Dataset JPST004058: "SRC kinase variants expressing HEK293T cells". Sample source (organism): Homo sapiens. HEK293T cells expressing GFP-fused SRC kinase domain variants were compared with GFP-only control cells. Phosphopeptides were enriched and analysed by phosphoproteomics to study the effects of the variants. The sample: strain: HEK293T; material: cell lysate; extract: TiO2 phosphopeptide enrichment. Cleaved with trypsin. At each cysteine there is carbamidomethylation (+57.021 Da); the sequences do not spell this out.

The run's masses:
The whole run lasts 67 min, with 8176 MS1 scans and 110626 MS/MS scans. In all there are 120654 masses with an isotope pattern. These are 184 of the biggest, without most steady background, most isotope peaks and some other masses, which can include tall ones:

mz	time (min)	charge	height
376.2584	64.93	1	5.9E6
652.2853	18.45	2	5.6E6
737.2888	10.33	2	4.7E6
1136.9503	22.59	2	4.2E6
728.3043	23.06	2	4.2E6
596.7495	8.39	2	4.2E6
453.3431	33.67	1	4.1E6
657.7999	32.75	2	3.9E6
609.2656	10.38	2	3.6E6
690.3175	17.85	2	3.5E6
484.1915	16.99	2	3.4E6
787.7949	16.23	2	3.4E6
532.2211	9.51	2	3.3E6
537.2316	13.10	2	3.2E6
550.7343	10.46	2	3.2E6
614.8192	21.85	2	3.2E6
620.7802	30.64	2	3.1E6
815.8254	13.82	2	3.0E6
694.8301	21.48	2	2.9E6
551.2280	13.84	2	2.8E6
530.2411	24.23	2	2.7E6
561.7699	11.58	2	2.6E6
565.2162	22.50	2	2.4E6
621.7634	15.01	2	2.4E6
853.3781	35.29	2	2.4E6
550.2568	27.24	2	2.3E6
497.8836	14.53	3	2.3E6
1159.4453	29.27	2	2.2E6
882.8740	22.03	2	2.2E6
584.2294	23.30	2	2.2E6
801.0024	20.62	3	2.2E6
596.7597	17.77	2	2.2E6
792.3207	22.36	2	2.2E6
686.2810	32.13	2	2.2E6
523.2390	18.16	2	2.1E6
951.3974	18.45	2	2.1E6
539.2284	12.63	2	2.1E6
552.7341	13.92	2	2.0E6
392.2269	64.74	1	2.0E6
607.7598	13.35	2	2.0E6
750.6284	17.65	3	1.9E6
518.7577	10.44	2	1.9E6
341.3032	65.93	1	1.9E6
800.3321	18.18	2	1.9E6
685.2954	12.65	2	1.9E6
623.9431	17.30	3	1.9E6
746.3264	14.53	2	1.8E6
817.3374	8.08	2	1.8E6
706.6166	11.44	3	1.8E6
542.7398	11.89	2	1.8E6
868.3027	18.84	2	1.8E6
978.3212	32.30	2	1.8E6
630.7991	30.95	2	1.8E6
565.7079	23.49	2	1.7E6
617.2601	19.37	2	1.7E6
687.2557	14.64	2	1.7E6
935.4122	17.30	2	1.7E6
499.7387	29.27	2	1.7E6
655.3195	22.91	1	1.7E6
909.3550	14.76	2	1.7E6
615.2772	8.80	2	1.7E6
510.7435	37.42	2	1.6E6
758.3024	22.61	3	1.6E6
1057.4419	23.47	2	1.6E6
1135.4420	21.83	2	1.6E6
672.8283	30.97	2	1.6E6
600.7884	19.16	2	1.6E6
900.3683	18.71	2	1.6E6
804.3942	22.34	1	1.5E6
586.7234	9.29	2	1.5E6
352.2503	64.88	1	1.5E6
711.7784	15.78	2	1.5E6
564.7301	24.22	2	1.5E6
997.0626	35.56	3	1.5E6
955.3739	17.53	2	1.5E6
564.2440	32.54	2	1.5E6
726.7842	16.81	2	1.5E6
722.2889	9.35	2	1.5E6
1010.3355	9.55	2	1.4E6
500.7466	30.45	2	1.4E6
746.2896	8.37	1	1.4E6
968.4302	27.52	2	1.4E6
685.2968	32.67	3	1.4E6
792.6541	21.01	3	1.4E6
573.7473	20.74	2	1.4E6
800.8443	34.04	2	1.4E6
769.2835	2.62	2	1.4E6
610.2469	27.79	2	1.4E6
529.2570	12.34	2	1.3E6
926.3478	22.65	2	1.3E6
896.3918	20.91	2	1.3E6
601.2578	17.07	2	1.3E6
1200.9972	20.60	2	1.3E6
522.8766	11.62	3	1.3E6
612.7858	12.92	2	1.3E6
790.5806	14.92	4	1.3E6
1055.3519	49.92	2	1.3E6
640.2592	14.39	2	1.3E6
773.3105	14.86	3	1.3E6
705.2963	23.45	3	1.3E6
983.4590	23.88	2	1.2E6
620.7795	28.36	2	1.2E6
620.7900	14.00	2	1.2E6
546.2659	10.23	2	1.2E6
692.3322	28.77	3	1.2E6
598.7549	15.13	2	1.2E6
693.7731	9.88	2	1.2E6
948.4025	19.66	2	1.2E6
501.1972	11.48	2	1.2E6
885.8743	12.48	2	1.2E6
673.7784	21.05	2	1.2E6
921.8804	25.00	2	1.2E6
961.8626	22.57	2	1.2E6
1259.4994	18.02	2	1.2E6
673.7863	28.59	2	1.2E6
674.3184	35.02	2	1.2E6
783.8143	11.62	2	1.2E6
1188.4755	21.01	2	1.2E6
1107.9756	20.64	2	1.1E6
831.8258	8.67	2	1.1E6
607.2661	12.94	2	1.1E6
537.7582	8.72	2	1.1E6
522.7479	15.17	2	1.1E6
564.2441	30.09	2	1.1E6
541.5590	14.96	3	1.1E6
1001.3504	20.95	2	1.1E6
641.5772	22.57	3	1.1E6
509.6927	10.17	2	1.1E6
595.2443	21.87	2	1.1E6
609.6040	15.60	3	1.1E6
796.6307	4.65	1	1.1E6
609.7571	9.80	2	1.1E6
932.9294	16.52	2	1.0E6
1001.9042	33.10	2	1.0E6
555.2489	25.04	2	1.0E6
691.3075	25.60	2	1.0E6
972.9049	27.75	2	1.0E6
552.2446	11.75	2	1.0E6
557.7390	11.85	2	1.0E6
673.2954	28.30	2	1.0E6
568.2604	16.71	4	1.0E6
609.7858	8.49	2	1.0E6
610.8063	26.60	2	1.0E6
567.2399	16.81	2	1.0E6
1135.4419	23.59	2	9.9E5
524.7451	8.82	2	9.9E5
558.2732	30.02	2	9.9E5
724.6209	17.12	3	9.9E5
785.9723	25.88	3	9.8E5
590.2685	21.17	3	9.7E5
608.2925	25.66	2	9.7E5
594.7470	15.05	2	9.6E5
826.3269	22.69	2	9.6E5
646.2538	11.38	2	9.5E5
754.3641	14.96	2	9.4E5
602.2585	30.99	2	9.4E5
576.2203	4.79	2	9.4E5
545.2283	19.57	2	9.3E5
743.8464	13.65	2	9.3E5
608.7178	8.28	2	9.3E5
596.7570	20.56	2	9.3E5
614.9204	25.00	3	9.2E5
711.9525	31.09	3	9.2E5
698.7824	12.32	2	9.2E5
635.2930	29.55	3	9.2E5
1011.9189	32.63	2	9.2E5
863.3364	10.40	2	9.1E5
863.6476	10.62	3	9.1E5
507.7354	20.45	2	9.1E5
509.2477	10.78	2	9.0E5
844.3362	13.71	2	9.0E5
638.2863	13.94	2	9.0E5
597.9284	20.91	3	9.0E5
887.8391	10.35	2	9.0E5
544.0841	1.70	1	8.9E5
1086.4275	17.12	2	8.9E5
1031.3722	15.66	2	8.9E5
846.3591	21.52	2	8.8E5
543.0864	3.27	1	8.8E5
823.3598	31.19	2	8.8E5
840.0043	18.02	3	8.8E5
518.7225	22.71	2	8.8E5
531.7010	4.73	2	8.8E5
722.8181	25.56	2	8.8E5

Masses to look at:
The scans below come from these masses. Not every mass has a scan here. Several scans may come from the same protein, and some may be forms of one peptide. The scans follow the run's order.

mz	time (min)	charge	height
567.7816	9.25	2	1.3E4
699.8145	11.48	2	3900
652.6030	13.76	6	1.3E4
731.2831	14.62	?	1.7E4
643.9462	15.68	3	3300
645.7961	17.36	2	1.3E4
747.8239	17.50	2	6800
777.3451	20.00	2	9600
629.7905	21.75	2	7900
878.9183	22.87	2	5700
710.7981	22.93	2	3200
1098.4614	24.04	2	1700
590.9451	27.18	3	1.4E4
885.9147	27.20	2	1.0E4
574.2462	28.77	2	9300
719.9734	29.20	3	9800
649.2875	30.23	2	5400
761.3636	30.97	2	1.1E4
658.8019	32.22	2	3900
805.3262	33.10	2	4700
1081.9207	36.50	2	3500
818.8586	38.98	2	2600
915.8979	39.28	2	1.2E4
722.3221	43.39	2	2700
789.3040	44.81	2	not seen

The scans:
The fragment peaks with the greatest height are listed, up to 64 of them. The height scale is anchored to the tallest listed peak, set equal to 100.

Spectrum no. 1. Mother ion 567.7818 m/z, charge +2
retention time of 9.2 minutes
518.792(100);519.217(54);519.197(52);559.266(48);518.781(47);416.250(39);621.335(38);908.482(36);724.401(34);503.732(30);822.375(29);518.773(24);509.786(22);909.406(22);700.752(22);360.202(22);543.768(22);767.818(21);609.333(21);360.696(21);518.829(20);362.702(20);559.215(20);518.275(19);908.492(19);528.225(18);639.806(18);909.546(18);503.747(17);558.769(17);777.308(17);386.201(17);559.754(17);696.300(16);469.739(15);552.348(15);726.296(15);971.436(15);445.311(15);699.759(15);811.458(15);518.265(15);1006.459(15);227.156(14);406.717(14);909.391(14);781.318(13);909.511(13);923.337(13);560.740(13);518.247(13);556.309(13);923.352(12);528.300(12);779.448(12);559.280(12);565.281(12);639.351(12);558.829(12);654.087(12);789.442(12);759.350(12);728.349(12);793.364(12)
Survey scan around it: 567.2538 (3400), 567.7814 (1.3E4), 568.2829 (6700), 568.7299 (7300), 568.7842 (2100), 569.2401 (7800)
Fragment annotation:
362.702 y8-98^2
416.250 y4
503.732 y10^2
518.792 parent-98^2
556.309 y6-98
559.266 parent-17^2
621.335 b7-98
724.401 y8-98
822.375 y8
908.482 y10-98
909.406 y9
1006.459 y10
ID: KPSPAAS[Phospho]PATK
ID confidence: 98%
From: MICAL-like protein 1 (MICALL1, Q8N3F8)

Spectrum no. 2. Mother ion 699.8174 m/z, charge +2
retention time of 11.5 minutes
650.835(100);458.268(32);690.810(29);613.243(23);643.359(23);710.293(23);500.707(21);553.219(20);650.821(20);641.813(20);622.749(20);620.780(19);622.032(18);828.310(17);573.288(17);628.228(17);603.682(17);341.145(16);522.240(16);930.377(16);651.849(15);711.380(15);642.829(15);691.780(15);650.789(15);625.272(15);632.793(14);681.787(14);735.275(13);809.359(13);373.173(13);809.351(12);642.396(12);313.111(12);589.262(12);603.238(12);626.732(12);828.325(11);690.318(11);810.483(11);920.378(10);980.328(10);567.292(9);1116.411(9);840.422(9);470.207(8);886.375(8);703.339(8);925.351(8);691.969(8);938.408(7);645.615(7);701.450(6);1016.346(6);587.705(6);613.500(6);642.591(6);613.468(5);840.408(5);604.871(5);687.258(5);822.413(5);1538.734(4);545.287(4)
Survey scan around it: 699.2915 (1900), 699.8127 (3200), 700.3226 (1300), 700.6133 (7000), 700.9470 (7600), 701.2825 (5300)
Fragment annotation:
458.268 y4
620.780 y11^2
625.272 y5
650.821 parent-98^2
690.810 parent-18^2
711.380 y7-98
809.359 y7
840.422 y8-98
920.378 y8-18
938.408 y8
ID: ASSSKESPS[Phospho]PSVR
ID confidence: 80%
Not ruled out: ASSSKES[Phospho]PSPSVR, probability 5%; something else, probability 15%
The fragments leave the site open.
From: Coiled-coil and C2 domain-containing protein 1B (CC2D1B, Q5T0F9)

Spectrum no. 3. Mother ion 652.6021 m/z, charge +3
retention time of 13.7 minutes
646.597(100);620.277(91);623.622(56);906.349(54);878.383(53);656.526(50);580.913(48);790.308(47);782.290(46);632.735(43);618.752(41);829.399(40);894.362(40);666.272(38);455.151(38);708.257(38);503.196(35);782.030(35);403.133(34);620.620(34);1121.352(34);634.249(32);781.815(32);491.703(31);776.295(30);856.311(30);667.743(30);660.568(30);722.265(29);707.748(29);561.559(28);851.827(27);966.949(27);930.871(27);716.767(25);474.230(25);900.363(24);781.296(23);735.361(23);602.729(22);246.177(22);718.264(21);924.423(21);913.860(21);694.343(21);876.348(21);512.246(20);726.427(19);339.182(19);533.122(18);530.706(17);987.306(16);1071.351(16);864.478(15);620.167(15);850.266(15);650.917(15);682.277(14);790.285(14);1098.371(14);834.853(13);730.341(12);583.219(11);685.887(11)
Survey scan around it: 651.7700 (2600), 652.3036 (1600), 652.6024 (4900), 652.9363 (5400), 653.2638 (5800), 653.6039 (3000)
Fragment annotation:
246.177 y2
530.706 b8^2
646.597 parent-18^3
682.277 y11^2
694.343 y6
716.767 b12-18^2
730.341 b6
781.296 b13-18^2
790.285 b13^2
878.383 y8-18
ID: HRPSDHSY[Phospho]SDSTEMVK
ID confidence: 90%
From: Inhibitor of nuclear factor kappa-B kinase subunit alpha (CHUK, O15111)

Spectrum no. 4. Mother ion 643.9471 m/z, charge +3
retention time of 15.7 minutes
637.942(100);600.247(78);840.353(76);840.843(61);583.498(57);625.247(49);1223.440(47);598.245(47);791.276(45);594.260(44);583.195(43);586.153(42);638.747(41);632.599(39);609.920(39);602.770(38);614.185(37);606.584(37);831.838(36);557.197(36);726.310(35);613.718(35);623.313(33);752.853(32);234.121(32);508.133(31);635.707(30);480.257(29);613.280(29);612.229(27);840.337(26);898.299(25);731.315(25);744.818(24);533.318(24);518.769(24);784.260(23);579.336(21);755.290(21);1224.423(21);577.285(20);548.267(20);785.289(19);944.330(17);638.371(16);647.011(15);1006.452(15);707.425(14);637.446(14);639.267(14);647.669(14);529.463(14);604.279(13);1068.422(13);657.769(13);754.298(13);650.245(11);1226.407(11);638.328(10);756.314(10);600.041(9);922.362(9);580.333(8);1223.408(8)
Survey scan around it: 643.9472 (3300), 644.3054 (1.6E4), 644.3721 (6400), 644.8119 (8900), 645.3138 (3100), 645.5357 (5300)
Fragment annotation:
480.257 b4
579.336 b5
594.260 y5
637.942 parent-18^3
707.425 b6
754.298 y6
831.838 y13-17^2
840.337 y13^2
1223.408 y9
ID: IHTQVKPY[Phospho]ECTECGK
ID confidence: 90%
From: Zinc finger protein 543 (ZNF543, Q08ER8)

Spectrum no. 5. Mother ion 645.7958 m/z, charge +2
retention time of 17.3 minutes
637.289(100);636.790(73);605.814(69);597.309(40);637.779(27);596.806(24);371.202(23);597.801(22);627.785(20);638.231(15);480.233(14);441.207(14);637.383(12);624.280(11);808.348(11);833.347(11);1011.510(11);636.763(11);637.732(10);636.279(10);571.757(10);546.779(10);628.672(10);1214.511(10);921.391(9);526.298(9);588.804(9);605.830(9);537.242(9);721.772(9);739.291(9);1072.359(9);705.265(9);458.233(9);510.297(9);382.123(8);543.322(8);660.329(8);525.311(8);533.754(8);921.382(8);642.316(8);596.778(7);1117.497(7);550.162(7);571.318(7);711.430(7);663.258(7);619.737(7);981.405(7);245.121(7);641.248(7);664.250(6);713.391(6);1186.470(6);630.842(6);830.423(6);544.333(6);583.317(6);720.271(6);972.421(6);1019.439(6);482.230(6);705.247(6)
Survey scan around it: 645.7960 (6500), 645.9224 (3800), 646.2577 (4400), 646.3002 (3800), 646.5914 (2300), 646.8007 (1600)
Fragment annotation:
245.121 y2-17
371.202 b3
441.207 b4-17
458.233 b4
543.322 a5
571.318 b5
596.806 parent-98^2
636.790 parent-18^2
637.289 parent-17^2
663.258 y5
720.271 y6
833.347 y7
972.421 b8
1019.439 y9
ID: RDVSLGTY[Phospho]GSR
ID confidence: 85%
Not ruled out: RDVSLGT[Phospho]YGSR, probability 10%
The fragments leave the site open.
From: 182 kDa tankyrase-1-binding protein (TNKS1BP1, Q9C0C2)

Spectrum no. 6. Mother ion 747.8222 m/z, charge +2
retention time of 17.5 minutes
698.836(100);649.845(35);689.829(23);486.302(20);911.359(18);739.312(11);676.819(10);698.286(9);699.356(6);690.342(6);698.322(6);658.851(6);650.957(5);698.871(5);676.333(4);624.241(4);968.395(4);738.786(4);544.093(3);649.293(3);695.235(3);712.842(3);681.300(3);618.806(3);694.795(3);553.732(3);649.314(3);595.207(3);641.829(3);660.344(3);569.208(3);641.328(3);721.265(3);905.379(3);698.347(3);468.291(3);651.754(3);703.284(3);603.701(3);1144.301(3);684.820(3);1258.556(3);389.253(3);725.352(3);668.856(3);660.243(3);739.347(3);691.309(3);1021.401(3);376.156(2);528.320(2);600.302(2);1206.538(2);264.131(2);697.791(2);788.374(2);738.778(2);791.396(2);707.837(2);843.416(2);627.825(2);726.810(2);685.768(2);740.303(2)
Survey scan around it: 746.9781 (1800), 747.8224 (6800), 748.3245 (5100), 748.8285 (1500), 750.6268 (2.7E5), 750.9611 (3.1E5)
Fragment annotation:
389.253 y3
468.291 y4-18
486.302 y4
595.207 b11-18^2
651.754 b12-18^2
698.836 parent-98^2
739.312 parent-17^2
911.359 b9-98
ID: RS[Phospho]ATSTSAS[Phospho]PTLR
ID confidence: 15%
Not ruled out: RSATS[Phospho]TSAS[Phospho]PTLR, probability 15%; RSATSTS[Phospho]AS[Phospho]PTLR, probability 10%; RSAT[Phospho]STSAS[Phospho]PTLR, probability 5%; something else, probability 55%
The fragments leave the site open.
From: Auxilin (DNAJC6, O75061), if the peptide is right

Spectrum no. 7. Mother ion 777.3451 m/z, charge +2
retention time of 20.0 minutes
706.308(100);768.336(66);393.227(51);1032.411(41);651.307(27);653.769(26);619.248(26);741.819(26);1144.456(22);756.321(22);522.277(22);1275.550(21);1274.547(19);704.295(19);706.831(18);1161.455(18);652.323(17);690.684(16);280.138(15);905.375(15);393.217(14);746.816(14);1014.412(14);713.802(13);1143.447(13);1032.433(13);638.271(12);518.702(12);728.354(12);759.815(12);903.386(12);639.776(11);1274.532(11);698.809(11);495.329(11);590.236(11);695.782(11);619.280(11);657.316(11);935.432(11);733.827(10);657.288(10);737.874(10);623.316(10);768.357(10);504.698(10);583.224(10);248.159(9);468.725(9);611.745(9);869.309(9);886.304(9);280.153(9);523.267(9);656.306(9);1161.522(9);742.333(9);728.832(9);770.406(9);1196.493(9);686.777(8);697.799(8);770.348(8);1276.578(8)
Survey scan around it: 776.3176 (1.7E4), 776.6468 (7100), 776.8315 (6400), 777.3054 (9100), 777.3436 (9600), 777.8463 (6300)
Fragment annotation:
248.159 y2
280.138 b3
393.227 b4
522.277 b5
619.248 y4
623.316 a6
651.307 b6
653.769 b10^2
695.782 b11-17^2
697.799 y10-17^2
704.295 b11^2
706.308 y10^2
728.354 parent-98^2
741.819 y11^2
756.321 y5
768.336 parent-18^2
903.386 y6
935.432 b8
1014.412 y7-18
1032.411 y7
1143.447 y8-18
1144.456 y8-17
1161.455 y8
1274.547 y9
1275.550 y9+i
ID: AAHLEEFHY[Phospho]QTK
ID confidence: 99%
From: Erythroid differentiation-related factor 1 (EDRF1, Q3B7T1)

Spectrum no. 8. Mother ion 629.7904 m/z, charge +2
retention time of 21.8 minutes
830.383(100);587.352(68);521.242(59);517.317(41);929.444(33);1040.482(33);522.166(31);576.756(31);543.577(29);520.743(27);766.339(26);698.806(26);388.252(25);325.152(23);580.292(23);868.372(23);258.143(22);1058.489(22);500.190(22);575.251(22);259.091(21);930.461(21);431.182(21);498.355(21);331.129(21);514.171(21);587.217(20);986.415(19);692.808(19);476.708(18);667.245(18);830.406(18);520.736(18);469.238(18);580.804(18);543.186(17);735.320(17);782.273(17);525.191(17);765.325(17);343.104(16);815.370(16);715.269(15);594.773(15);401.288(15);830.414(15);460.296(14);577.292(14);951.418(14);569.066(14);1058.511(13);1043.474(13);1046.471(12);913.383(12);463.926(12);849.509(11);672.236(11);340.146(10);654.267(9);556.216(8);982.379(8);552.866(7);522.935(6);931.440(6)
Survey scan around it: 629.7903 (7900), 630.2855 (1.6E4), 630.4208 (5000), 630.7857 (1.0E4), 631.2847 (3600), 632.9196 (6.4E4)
Fragment annotation:
258.143 y2-17
388.252 y3
520.743 y8-18^2
521.242 y8-17^2
543.186 int. EVY[Phospho]A
556.216 int. Y[Phospho]AQL
580.804 parent-98^2
587.352 y5
672.236 b5
830.383 y6
929.444 y7
1040.482 y8-18
1058.489 y8
ID: AEEVY[Phospho]AQLQK
ID confidence: 99%
From: Coiled-coil and C2 domain-containing protein 1B (CC2D1B, Q5T0F9)

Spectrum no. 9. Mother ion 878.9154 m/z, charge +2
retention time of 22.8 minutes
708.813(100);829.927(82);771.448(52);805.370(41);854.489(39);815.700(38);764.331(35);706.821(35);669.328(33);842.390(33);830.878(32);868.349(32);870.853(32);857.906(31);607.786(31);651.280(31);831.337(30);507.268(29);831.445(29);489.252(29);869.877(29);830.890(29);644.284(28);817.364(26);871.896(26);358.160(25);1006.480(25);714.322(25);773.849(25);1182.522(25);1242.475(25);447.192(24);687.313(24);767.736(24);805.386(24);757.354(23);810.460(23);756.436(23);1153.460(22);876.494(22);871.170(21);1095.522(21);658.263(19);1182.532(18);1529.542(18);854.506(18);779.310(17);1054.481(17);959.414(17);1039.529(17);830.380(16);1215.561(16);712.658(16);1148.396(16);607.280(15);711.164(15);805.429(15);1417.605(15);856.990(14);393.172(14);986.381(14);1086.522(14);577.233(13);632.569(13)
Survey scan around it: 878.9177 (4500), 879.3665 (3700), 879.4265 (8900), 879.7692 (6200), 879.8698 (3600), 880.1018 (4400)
Fragment annotation:
651.280 y11-18^2
708.813 y12^2
764.331 y13-17^2
771.448 b7
805.370 y7
829.927 parent-98^2
854.489 b8-98
986.381 y8
1182.522 y10
ID: VLQPHPVT[Phospho]PSDTETR
ID confidence: 90%
From: Gem-associated protein 4 (GEMIN4, P57678)

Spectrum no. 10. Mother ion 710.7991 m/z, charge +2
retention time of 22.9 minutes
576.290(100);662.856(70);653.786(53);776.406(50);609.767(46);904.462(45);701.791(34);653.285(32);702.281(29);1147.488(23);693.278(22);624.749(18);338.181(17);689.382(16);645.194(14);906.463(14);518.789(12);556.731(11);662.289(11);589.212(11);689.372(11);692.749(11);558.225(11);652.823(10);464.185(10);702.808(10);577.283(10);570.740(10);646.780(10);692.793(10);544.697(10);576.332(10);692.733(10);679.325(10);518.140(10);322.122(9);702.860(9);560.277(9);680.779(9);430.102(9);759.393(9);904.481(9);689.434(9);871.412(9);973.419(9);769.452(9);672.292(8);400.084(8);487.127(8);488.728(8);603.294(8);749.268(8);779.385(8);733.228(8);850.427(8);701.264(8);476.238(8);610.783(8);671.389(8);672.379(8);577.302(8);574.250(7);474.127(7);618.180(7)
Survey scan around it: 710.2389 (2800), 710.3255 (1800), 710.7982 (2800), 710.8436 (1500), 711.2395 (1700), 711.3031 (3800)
Fragment annotation:
338.181 y2
574.250 y8^2
576.290 y4
609.767 y9^2
645.194 b5
653.285 y10^2
689.372 y5
701.791 parent-18^2
702.281 parent-17^2
776.406 y6
904.462 y7
1147.488 y8
ID: DSAY[Phospho]QSITHYR
ID confidence: 99%
From: Emerin (EMD, P50402)

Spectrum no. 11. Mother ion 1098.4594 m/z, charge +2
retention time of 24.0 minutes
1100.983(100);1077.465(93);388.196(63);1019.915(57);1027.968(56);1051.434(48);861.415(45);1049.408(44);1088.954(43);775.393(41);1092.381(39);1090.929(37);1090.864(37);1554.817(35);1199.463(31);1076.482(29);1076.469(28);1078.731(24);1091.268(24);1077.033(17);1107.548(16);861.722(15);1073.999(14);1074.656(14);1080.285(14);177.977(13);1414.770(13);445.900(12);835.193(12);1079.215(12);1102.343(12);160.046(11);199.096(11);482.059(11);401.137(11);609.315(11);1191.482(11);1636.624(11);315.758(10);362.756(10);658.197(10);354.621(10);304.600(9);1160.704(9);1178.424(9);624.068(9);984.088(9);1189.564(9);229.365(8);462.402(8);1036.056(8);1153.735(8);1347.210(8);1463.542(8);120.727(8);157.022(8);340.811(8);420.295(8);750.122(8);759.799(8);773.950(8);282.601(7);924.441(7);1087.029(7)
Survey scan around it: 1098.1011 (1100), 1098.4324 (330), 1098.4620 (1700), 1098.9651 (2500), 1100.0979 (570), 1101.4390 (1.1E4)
Fragment annotation: nothing assigned
ID: no reliable match

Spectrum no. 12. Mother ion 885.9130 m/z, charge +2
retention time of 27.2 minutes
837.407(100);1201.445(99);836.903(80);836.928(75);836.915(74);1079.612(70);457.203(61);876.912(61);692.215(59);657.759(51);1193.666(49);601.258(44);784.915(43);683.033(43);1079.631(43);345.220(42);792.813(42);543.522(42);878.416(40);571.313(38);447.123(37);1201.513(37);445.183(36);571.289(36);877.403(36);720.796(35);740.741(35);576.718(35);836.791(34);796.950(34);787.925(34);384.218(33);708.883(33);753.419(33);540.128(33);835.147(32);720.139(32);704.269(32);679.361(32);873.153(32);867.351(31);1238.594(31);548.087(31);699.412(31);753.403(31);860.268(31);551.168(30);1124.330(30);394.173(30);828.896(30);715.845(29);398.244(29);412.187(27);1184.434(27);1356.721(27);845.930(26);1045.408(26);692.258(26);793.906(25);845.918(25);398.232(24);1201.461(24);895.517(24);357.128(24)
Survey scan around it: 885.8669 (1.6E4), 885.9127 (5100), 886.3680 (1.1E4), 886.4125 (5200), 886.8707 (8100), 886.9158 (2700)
Fragment annotation:
345.220 y3
571.313 y5
692.215 b5
699.412 y6
828.896 y14^2
836.928 parent-98^2
876.912 parent-18^2
877.403 parent-17^2
1079.612 y10
1193.666 y11
1356.721 y12
ID: NY[Phospho]GYNPSPVKPEGLR
ID confidence: 85%
Not ruled out: NYGY[Phospho]NPSPVKPEGLR, probability 10%
The fragments leave the site open.
From: Histone-lysine N-methyltransferase SETDB1 (SETDB1, Q15047)

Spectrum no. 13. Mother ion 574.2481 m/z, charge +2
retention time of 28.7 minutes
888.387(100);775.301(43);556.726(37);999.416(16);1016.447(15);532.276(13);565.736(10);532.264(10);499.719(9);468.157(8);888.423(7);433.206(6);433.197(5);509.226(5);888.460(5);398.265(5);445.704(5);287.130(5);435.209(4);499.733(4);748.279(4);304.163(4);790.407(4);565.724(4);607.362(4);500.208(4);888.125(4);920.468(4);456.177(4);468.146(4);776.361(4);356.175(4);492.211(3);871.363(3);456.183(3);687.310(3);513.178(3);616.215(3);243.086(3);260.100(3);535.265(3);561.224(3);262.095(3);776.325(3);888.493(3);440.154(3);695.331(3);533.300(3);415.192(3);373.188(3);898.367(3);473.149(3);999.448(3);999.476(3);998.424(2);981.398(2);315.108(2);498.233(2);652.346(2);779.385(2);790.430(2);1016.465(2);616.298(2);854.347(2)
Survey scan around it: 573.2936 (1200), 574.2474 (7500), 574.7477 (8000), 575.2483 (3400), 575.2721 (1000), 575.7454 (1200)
Fragment annotation:
287.130 y2-17
304.163 y2
373.188 b3
415.192 y3-18
433.206 y3
499.719 y7-18^2
500.208 y7-17^2
532.276 y4
565.736 parent-17^2
616.215 b4
775.301 y5
871.363 y6-17
888.387 y6
998.424 y7-18
999.416 y7-17
1016.447 y7
ID: MQLY[Phospho]VEER
ID confidence: 99%
From: Mitotic spindle assembly checkpoint protein MAD2B (MAD2L2, Q9UI95)

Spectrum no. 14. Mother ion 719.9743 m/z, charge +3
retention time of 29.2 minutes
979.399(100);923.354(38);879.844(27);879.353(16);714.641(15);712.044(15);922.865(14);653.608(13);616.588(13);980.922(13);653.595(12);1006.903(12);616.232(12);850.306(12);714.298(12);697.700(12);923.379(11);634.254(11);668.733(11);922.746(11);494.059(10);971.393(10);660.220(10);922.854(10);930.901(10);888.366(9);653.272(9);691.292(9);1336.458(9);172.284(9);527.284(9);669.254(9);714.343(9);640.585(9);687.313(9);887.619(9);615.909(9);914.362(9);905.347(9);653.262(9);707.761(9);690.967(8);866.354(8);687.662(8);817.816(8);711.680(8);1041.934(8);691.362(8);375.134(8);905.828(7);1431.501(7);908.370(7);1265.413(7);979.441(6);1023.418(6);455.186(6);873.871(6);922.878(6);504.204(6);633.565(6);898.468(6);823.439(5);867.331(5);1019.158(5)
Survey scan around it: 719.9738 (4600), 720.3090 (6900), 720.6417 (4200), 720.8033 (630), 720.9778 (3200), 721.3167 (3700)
Fragment annotation:
527.284 y5
653.262 y16^3
653.595 y16^3+i
660.220 y10-17^2
668.733 y10^2
687.313 parent-98^3
691.362 b7-18
714.298 parent-17^3
879.353 y14^2
922.854 y15^2
979.399 y16^2
1265.413 y9
1336.458 y10
ID: SLLSGNHIAY[Phospho]DY[Phospho]HPPADK
ID confidence: 90%
From: Histone-lysine N-methyltransferase SETDB1 (SETDB1, Q15047)

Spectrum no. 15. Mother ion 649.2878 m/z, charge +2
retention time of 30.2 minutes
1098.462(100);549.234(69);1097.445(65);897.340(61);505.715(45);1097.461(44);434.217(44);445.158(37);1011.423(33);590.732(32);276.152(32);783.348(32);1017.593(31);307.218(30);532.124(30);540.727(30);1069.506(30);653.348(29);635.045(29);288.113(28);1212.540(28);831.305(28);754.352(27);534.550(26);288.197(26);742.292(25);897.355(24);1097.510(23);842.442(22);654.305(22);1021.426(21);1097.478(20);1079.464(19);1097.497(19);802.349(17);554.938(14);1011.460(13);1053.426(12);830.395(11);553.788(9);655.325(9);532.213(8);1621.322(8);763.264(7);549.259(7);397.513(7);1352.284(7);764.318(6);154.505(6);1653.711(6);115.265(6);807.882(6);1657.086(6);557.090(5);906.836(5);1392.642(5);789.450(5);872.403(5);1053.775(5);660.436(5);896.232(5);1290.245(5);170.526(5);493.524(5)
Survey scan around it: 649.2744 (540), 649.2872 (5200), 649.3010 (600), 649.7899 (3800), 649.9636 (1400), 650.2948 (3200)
Fragment annotation: nothing assigned
ID: no confident match

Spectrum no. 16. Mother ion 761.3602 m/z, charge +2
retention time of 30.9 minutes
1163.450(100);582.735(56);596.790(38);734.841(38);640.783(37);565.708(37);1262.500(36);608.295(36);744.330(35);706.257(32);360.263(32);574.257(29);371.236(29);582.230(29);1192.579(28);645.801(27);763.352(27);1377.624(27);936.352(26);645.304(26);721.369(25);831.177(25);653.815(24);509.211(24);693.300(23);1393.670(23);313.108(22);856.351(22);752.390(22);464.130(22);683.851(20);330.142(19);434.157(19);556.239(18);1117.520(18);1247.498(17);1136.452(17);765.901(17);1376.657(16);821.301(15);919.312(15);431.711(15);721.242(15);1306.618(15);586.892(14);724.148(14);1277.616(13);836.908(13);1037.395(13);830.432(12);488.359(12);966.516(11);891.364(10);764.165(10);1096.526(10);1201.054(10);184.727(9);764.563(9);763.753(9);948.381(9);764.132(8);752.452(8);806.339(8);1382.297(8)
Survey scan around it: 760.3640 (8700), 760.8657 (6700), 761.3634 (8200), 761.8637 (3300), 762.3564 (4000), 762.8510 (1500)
Fragment annotation:
330.142 b3
556.239 b5
582.230 b9^2
596.790 y9^2
645.304 y10-17^2
645.801 y10-17^2+i
653.815 y10^2
693.300 b6
706.257 int. PEHY[Phospho]V
919.312 b7-17
1163.450 b9
1192.579 y9
1306.618 y10
ID: SQNPEHY[Phospho]VQVLK
ID confidence: 99%
From: Erythroid differentiation-related factor 1 (EDRF1, Q3B7T1)

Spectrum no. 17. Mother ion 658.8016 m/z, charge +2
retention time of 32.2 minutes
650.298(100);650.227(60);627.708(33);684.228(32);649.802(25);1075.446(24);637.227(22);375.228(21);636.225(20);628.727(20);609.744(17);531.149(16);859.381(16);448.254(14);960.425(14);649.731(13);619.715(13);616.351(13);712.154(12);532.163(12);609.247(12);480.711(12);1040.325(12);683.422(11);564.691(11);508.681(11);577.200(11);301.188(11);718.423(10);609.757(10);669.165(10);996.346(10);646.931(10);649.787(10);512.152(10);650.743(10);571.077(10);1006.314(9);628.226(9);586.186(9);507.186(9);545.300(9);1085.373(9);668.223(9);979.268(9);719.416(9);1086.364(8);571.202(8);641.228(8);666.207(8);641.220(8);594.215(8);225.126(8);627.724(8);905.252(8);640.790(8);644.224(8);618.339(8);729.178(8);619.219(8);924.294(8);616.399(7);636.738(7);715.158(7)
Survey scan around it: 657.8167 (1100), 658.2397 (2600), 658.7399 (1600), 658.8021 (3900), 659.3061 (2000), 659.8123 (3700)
Fragment annotation:
225.126 b2-17
301.188 y3
448.254 y4
480.711 y8^2
531.149 int. DTY[Phospho]A
545.300 y5
616.351 y6
649.787 parent-18^2
650.298 parent-17^2
684.228 b5-17
859.381 y7
960.425 y8
1075.446 y9
ID: QLDTY[Phospho]APFPGK
ID confidence: 99%
From: Nuclear pore complex protein Nup205 (NUP205, Q92621)

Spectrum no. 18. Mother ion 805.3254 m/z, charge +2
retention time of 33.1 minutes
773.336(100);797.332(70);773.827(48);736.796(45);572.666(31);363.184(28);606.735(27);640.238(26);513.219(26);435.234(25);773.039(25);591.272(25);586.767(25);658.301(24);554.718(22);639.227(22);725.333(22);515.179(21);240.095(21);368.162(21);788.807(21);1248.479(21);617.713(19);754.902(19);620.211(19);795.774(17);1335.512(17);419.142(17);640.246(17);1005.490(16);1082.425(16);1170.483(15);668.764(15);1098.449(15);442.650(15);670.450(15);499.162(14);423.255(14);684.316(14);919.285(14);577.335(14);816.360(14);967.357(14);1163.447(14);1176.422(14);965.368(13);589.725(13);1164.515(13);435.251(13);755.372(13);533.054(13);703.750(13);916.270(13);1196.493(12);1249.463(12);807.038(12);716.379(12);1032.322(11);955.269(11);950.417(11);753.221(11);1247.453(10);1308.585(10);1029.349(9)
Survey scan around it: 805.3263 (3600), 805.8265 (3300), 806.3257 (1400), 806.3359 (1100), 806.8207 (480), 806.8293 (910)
Fragment annotation:
363.184 y3
513.219 b4
515.179 b7^2
736.796 y11^2
916.270 b6
1029.349 b7
1176.422 b8
1196.493 y9
1247.453 b9
ID: HM[Oxidation]EVCY[Phospho]IFASEK
ID confidence: 90%
From: Gem-associated protein 4 (GEMIN4, P57678)

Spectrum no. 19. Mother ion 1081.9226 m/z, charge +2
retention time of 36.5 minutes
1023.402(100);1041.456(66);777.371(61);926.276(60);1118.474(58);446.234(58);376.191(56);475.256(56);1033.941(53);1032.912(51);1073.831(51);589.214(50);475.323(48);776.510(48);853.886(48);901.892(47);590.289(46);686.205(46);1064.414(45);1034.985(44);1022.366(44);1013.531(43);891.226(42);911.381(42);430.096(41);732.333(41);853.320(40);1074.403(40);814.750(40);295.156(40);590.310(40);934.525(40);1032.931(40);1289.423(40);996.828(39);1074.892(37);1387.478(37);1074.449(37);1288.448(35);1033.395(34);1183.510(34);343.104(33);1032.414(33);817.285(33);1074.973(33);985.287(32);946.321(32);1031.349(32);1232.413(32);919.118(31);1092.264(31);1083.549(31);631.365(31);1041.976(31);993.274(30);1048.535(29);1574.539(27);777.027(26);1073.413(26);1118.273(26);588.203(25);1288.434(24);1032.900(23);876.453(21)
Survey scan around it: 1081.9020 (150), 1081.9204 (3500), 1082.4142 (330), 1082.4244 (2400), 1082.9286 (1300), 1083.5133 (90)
Fragment annotation:
343.104 b2
376.191 y3
475.256 y4
588.203 b5
590.289 y5
817.285 b8
946.321 b9
1023.402 y17-18^2
1032.931 parent-98^2
1073.413 parent-17^2
1118.474 y8
1288.434 b11
1387.478 b12
ID: VY[Phospho]ASSGDGEVY[Phospho]VWDVNSR
ID confidence: 98%
From: U3 small nucleolar RNA-associated protein 18 homolog (UTP18, Q9Y5J1)

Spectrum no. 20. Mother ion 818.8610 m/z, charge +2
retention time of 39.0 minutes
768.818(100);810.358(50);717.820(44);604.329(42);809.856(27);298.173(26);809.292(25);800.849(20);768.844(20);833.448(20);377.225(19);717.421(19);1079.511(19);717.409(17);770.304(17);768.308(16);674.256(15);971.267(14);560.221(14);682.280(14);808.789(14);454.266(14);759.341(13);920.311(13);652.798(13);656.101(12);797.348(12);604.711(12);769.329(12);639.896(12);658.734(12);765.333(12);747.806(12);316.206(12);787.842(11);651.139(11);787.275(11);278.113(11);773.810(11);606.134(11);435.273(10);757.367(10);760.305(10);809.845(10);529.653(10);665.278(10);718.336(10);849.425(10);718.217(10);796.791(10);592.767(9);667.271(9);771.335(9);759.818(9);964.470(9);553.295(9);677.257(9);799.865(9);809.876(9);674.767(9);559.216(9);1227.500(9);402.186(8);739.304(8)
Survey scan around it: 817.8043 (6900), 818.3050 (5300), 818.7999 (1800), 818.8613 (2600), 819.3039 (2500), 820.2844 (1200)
Fragment annotation:
298.173 b3-18
559.216 b4
604.329 y5
674.256 b5
717.409 y6
717.820 y11^2
759.341 y12-18^2
759.818 y12-17^2
787.275 b6-18
809.856 parent-18^2
810.358 parent-17^2
920.311 b7
ID: TTLY[Phospho]DMDIDITQK
ID confidence: 90%
From: WD repeat-containing protein 62 (WDR62, O43379)

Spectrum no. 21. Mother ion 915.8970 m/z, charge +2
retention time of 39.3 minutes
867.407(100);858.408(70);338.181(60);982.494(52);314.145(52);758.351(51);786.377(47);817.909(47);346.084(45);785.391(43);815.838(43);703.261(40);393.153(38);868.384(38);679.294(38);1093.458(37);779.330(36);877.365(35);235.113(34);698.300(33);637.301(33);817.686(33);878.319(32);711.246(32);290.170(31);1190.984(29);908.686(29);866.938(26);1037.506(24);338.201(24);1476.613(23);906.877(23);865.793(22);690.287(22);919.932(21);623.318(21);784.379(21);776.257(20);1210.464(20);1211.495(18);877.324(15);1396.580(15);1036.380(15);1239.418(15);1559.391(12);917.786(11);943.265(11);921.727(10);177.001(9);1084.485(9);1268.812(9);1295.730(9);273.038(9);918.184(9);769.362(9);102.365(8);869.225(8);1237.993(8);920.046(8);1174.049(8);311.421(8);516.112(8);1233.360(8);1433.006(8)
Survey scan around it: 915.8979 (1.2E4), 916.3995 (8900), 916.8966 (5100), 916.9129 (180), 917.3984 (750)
Fragment annotation:
338.181 b3
393.153 y3-18
776.257 y6
779.330 y7-98
784.379 b6
815.838 y13^2
877.324 y7
906.877 parent-18^2
1037.506 b9-18
1210.464 y10
1396.580 y11
1476.613 y12-17
ID: SLHPWYGITPTS[Phospho]S[Phospho]PK
ID confidence: 60%
Not ruled out: SLHPWYGITPT[Phospho]SS[Phospho]PK, probability 20%; SLHPWYGIT[Phospho]PTSS[Phospho]PK, probability 10%
The fragments leave the site open.
From: MICAL-like protein 1 (MICALL1, Q8N3F8)

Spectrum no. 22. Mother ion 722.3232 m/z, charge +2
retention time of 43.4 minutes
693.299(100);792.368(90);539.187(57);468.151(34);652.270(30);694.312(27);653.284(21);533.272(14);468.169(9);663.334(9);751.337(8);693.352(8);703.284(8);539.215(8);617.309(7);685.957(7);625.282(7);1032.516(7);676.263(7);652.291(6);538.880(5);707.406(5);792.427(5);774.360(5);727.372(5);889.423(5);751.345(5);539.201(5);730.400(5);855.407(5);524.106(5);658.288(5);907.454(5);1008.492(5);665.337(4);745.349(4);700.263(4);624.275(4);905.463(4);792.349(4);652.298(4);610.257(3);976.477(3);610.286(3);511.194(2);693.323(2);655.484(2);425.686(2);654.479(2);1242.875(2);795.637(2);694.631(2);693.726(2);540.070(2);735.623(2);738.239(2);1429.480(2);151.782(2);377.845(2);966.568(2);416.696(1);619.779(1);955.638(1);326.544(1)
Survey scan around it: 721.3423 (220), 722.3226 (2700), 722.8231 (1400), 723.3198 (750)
Fragment annotation:
468.151 b3
511.194 a4
533.272 y4
539.187 b4
610.257 y9^2
624.275 a5
652.270 b5
658.288 y10-17^2
676.263 y5-17
693.299 y5
751.345 b6
774.360 y6-18
792.368 y6
905.463 y7
976.477 y8
ID: [Gln->pyro-Glu]-QLY[Phospho]ALVCETQR
ID confidence: 99%
From: 28S rRNA (cytosine-C(5))-methyltransferase (NSUN5, Q96P11)

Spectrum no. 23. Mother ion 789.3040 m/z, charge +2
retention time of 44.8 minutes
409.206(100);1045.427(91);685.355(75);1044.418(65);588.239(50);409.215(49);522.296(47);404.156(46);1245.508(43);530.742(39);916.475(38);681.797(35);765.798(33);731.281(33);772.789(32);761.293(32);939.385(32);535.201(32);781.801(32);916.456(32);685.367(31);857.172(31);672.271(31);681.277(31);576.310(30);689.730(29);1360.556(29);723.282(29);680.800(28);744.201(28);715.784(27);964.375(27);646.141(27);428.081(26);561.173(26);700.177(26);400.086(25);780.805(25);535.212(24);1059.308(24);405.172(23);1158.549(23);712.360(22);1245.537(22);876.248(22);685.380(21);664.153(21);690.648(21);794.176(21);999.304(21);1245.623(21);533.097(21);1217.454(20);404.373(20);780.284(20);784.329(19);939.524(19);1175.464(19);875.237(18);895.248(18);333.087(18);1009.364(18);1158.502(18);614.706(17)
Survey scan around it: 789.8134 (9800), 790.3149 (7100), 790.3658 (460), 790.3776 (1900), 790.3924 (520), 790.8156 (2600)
Fragment annotation:
333.087 b3
409.206 y3
522.296 y4
672.271 y10-17^2
685.355 y5
780.805 parent-17^2
794.176 b6
875.237 b7-18
1158.502 y8
1245.537 y9
1360.556 y10
ID: GCDSY[Phospho]MVYLFDK
ID confidence: 95%
From: Inhibitor of nuclear factor kappa-B kinase subunit alpha (CHUK, O15111)

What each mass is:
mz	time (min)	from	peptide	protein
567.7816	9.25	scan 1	KPSPAAS[Phospho]PATK	MICALL1
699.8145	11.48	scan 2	ASSSKESPS[Phospho]PSVR (site uncertain)	CC2D1B
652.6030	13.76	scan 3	HRPSDHSY[Phospho]SDSTEMVK	CHUK
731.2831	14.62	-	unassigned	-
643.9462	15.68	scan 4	IHTQVKPY[Phospho]ECTECGK	ZNF543
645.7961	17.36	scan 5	RDVSLGTY[Phospho]GSR (site uncertain)	TNKS1BP1
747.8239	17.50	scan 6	RS[Phospho]ATSTSAS[Phospho]PTLR (only a guess)	DNAJC6, if the peptide is right
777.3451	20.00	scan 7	AAHLEEFHY[Phospho]QTK	EDRF1
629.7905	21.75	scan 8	AEEVY[Phospho]AQLQK	CC2D1B
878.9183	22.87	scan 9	VLQPHPVT[Phospho]PSDTETR	GEMIN4
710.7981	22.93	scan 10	DSAY[Phospho]QSITHYR	EMD
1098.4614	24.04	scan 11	unassigned	-
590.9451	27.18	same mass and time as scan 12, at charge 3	NY[Phospho]GYNPSPVKPEGLR (site uncertain)	SETDB1
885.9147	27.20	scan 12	NY[Phospho]GYNPSPVKPEGLR (site uncertain)	SETDB1
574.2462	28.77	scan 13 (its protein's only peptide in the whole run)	MQLY[Phospho]VEER	MAD2L2 (rests on one peptide)
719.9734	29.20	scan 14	SLLSGNHIAY[Phospho]DY[Phospho]HPPADK	SETDB1
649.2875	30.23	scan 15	unassigned	-
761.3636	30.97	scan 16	SQNPEHY[Phospho]VQVLK	EDRF1
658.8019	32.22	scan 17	QLDTY[Phospho]APFPGK	NUP205
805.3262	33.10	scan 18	HM[Oxidation]EVCY[Phospho]IFASEK	GEMIN4
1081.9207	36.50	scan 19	VY[Phospho]ASSGDGEVY[Phospho]VWDVNSR	UTP18
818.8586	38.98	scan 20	TTLY[Phospho]DMDIDITQK	WDR62
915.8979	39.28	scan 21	SLHPWYGITPTS[Phospho]S[Phospho]PK (site uncertain)	MICALL1
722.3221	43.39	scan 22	[Gln->pyro-Glu]-QLY[Phospho]ALVCETQR	NSUN5
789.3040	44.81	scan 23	GCDSY[Phospho]MVYLFDK	CHUK

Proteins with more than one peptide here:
- Scans 1 and 21: 2 peptides of MICAL-like protein 1 (MICALL1, Q8N3F8). These scans cover residues 459-473 and 638-648 of its 863 residues.
- Scans 2 and 8: 2 peptides of Coiled-coil and C2 domain-containing protein 1B (CC2D1B, Q5T0F9). These scans cover residues 522-534 and 616-625 of its 858 residues.
- Scans 3 and 23: 2 peptides of Inhibitor of nuclear factor kappa-B kinase subunit alpha (CHUK, O15111). These scans cover residues 378-389 and 573-588 of its 745 residues.
- Scans 7 and 16: 2 peptides of Erythroid differentiation-related factor 1 (EDRF1, Q3B7T1). These scans cover residues 763-774 and 827-838 of its 1238 residues.
- Scans 9 and 18: 2 peptides of Gem-associated protein 4 (GEMIN4, P57678). These scans cover residues 77-91 and 418-429 of its 1058 residues.
- Scans 12 and 14: 2 peptides of Histone-lysine N-methyltransferase SETDB1 (SETDB1, Q15047). These scans cover residues 240-257 and 1060-1074 of its 1291 residues.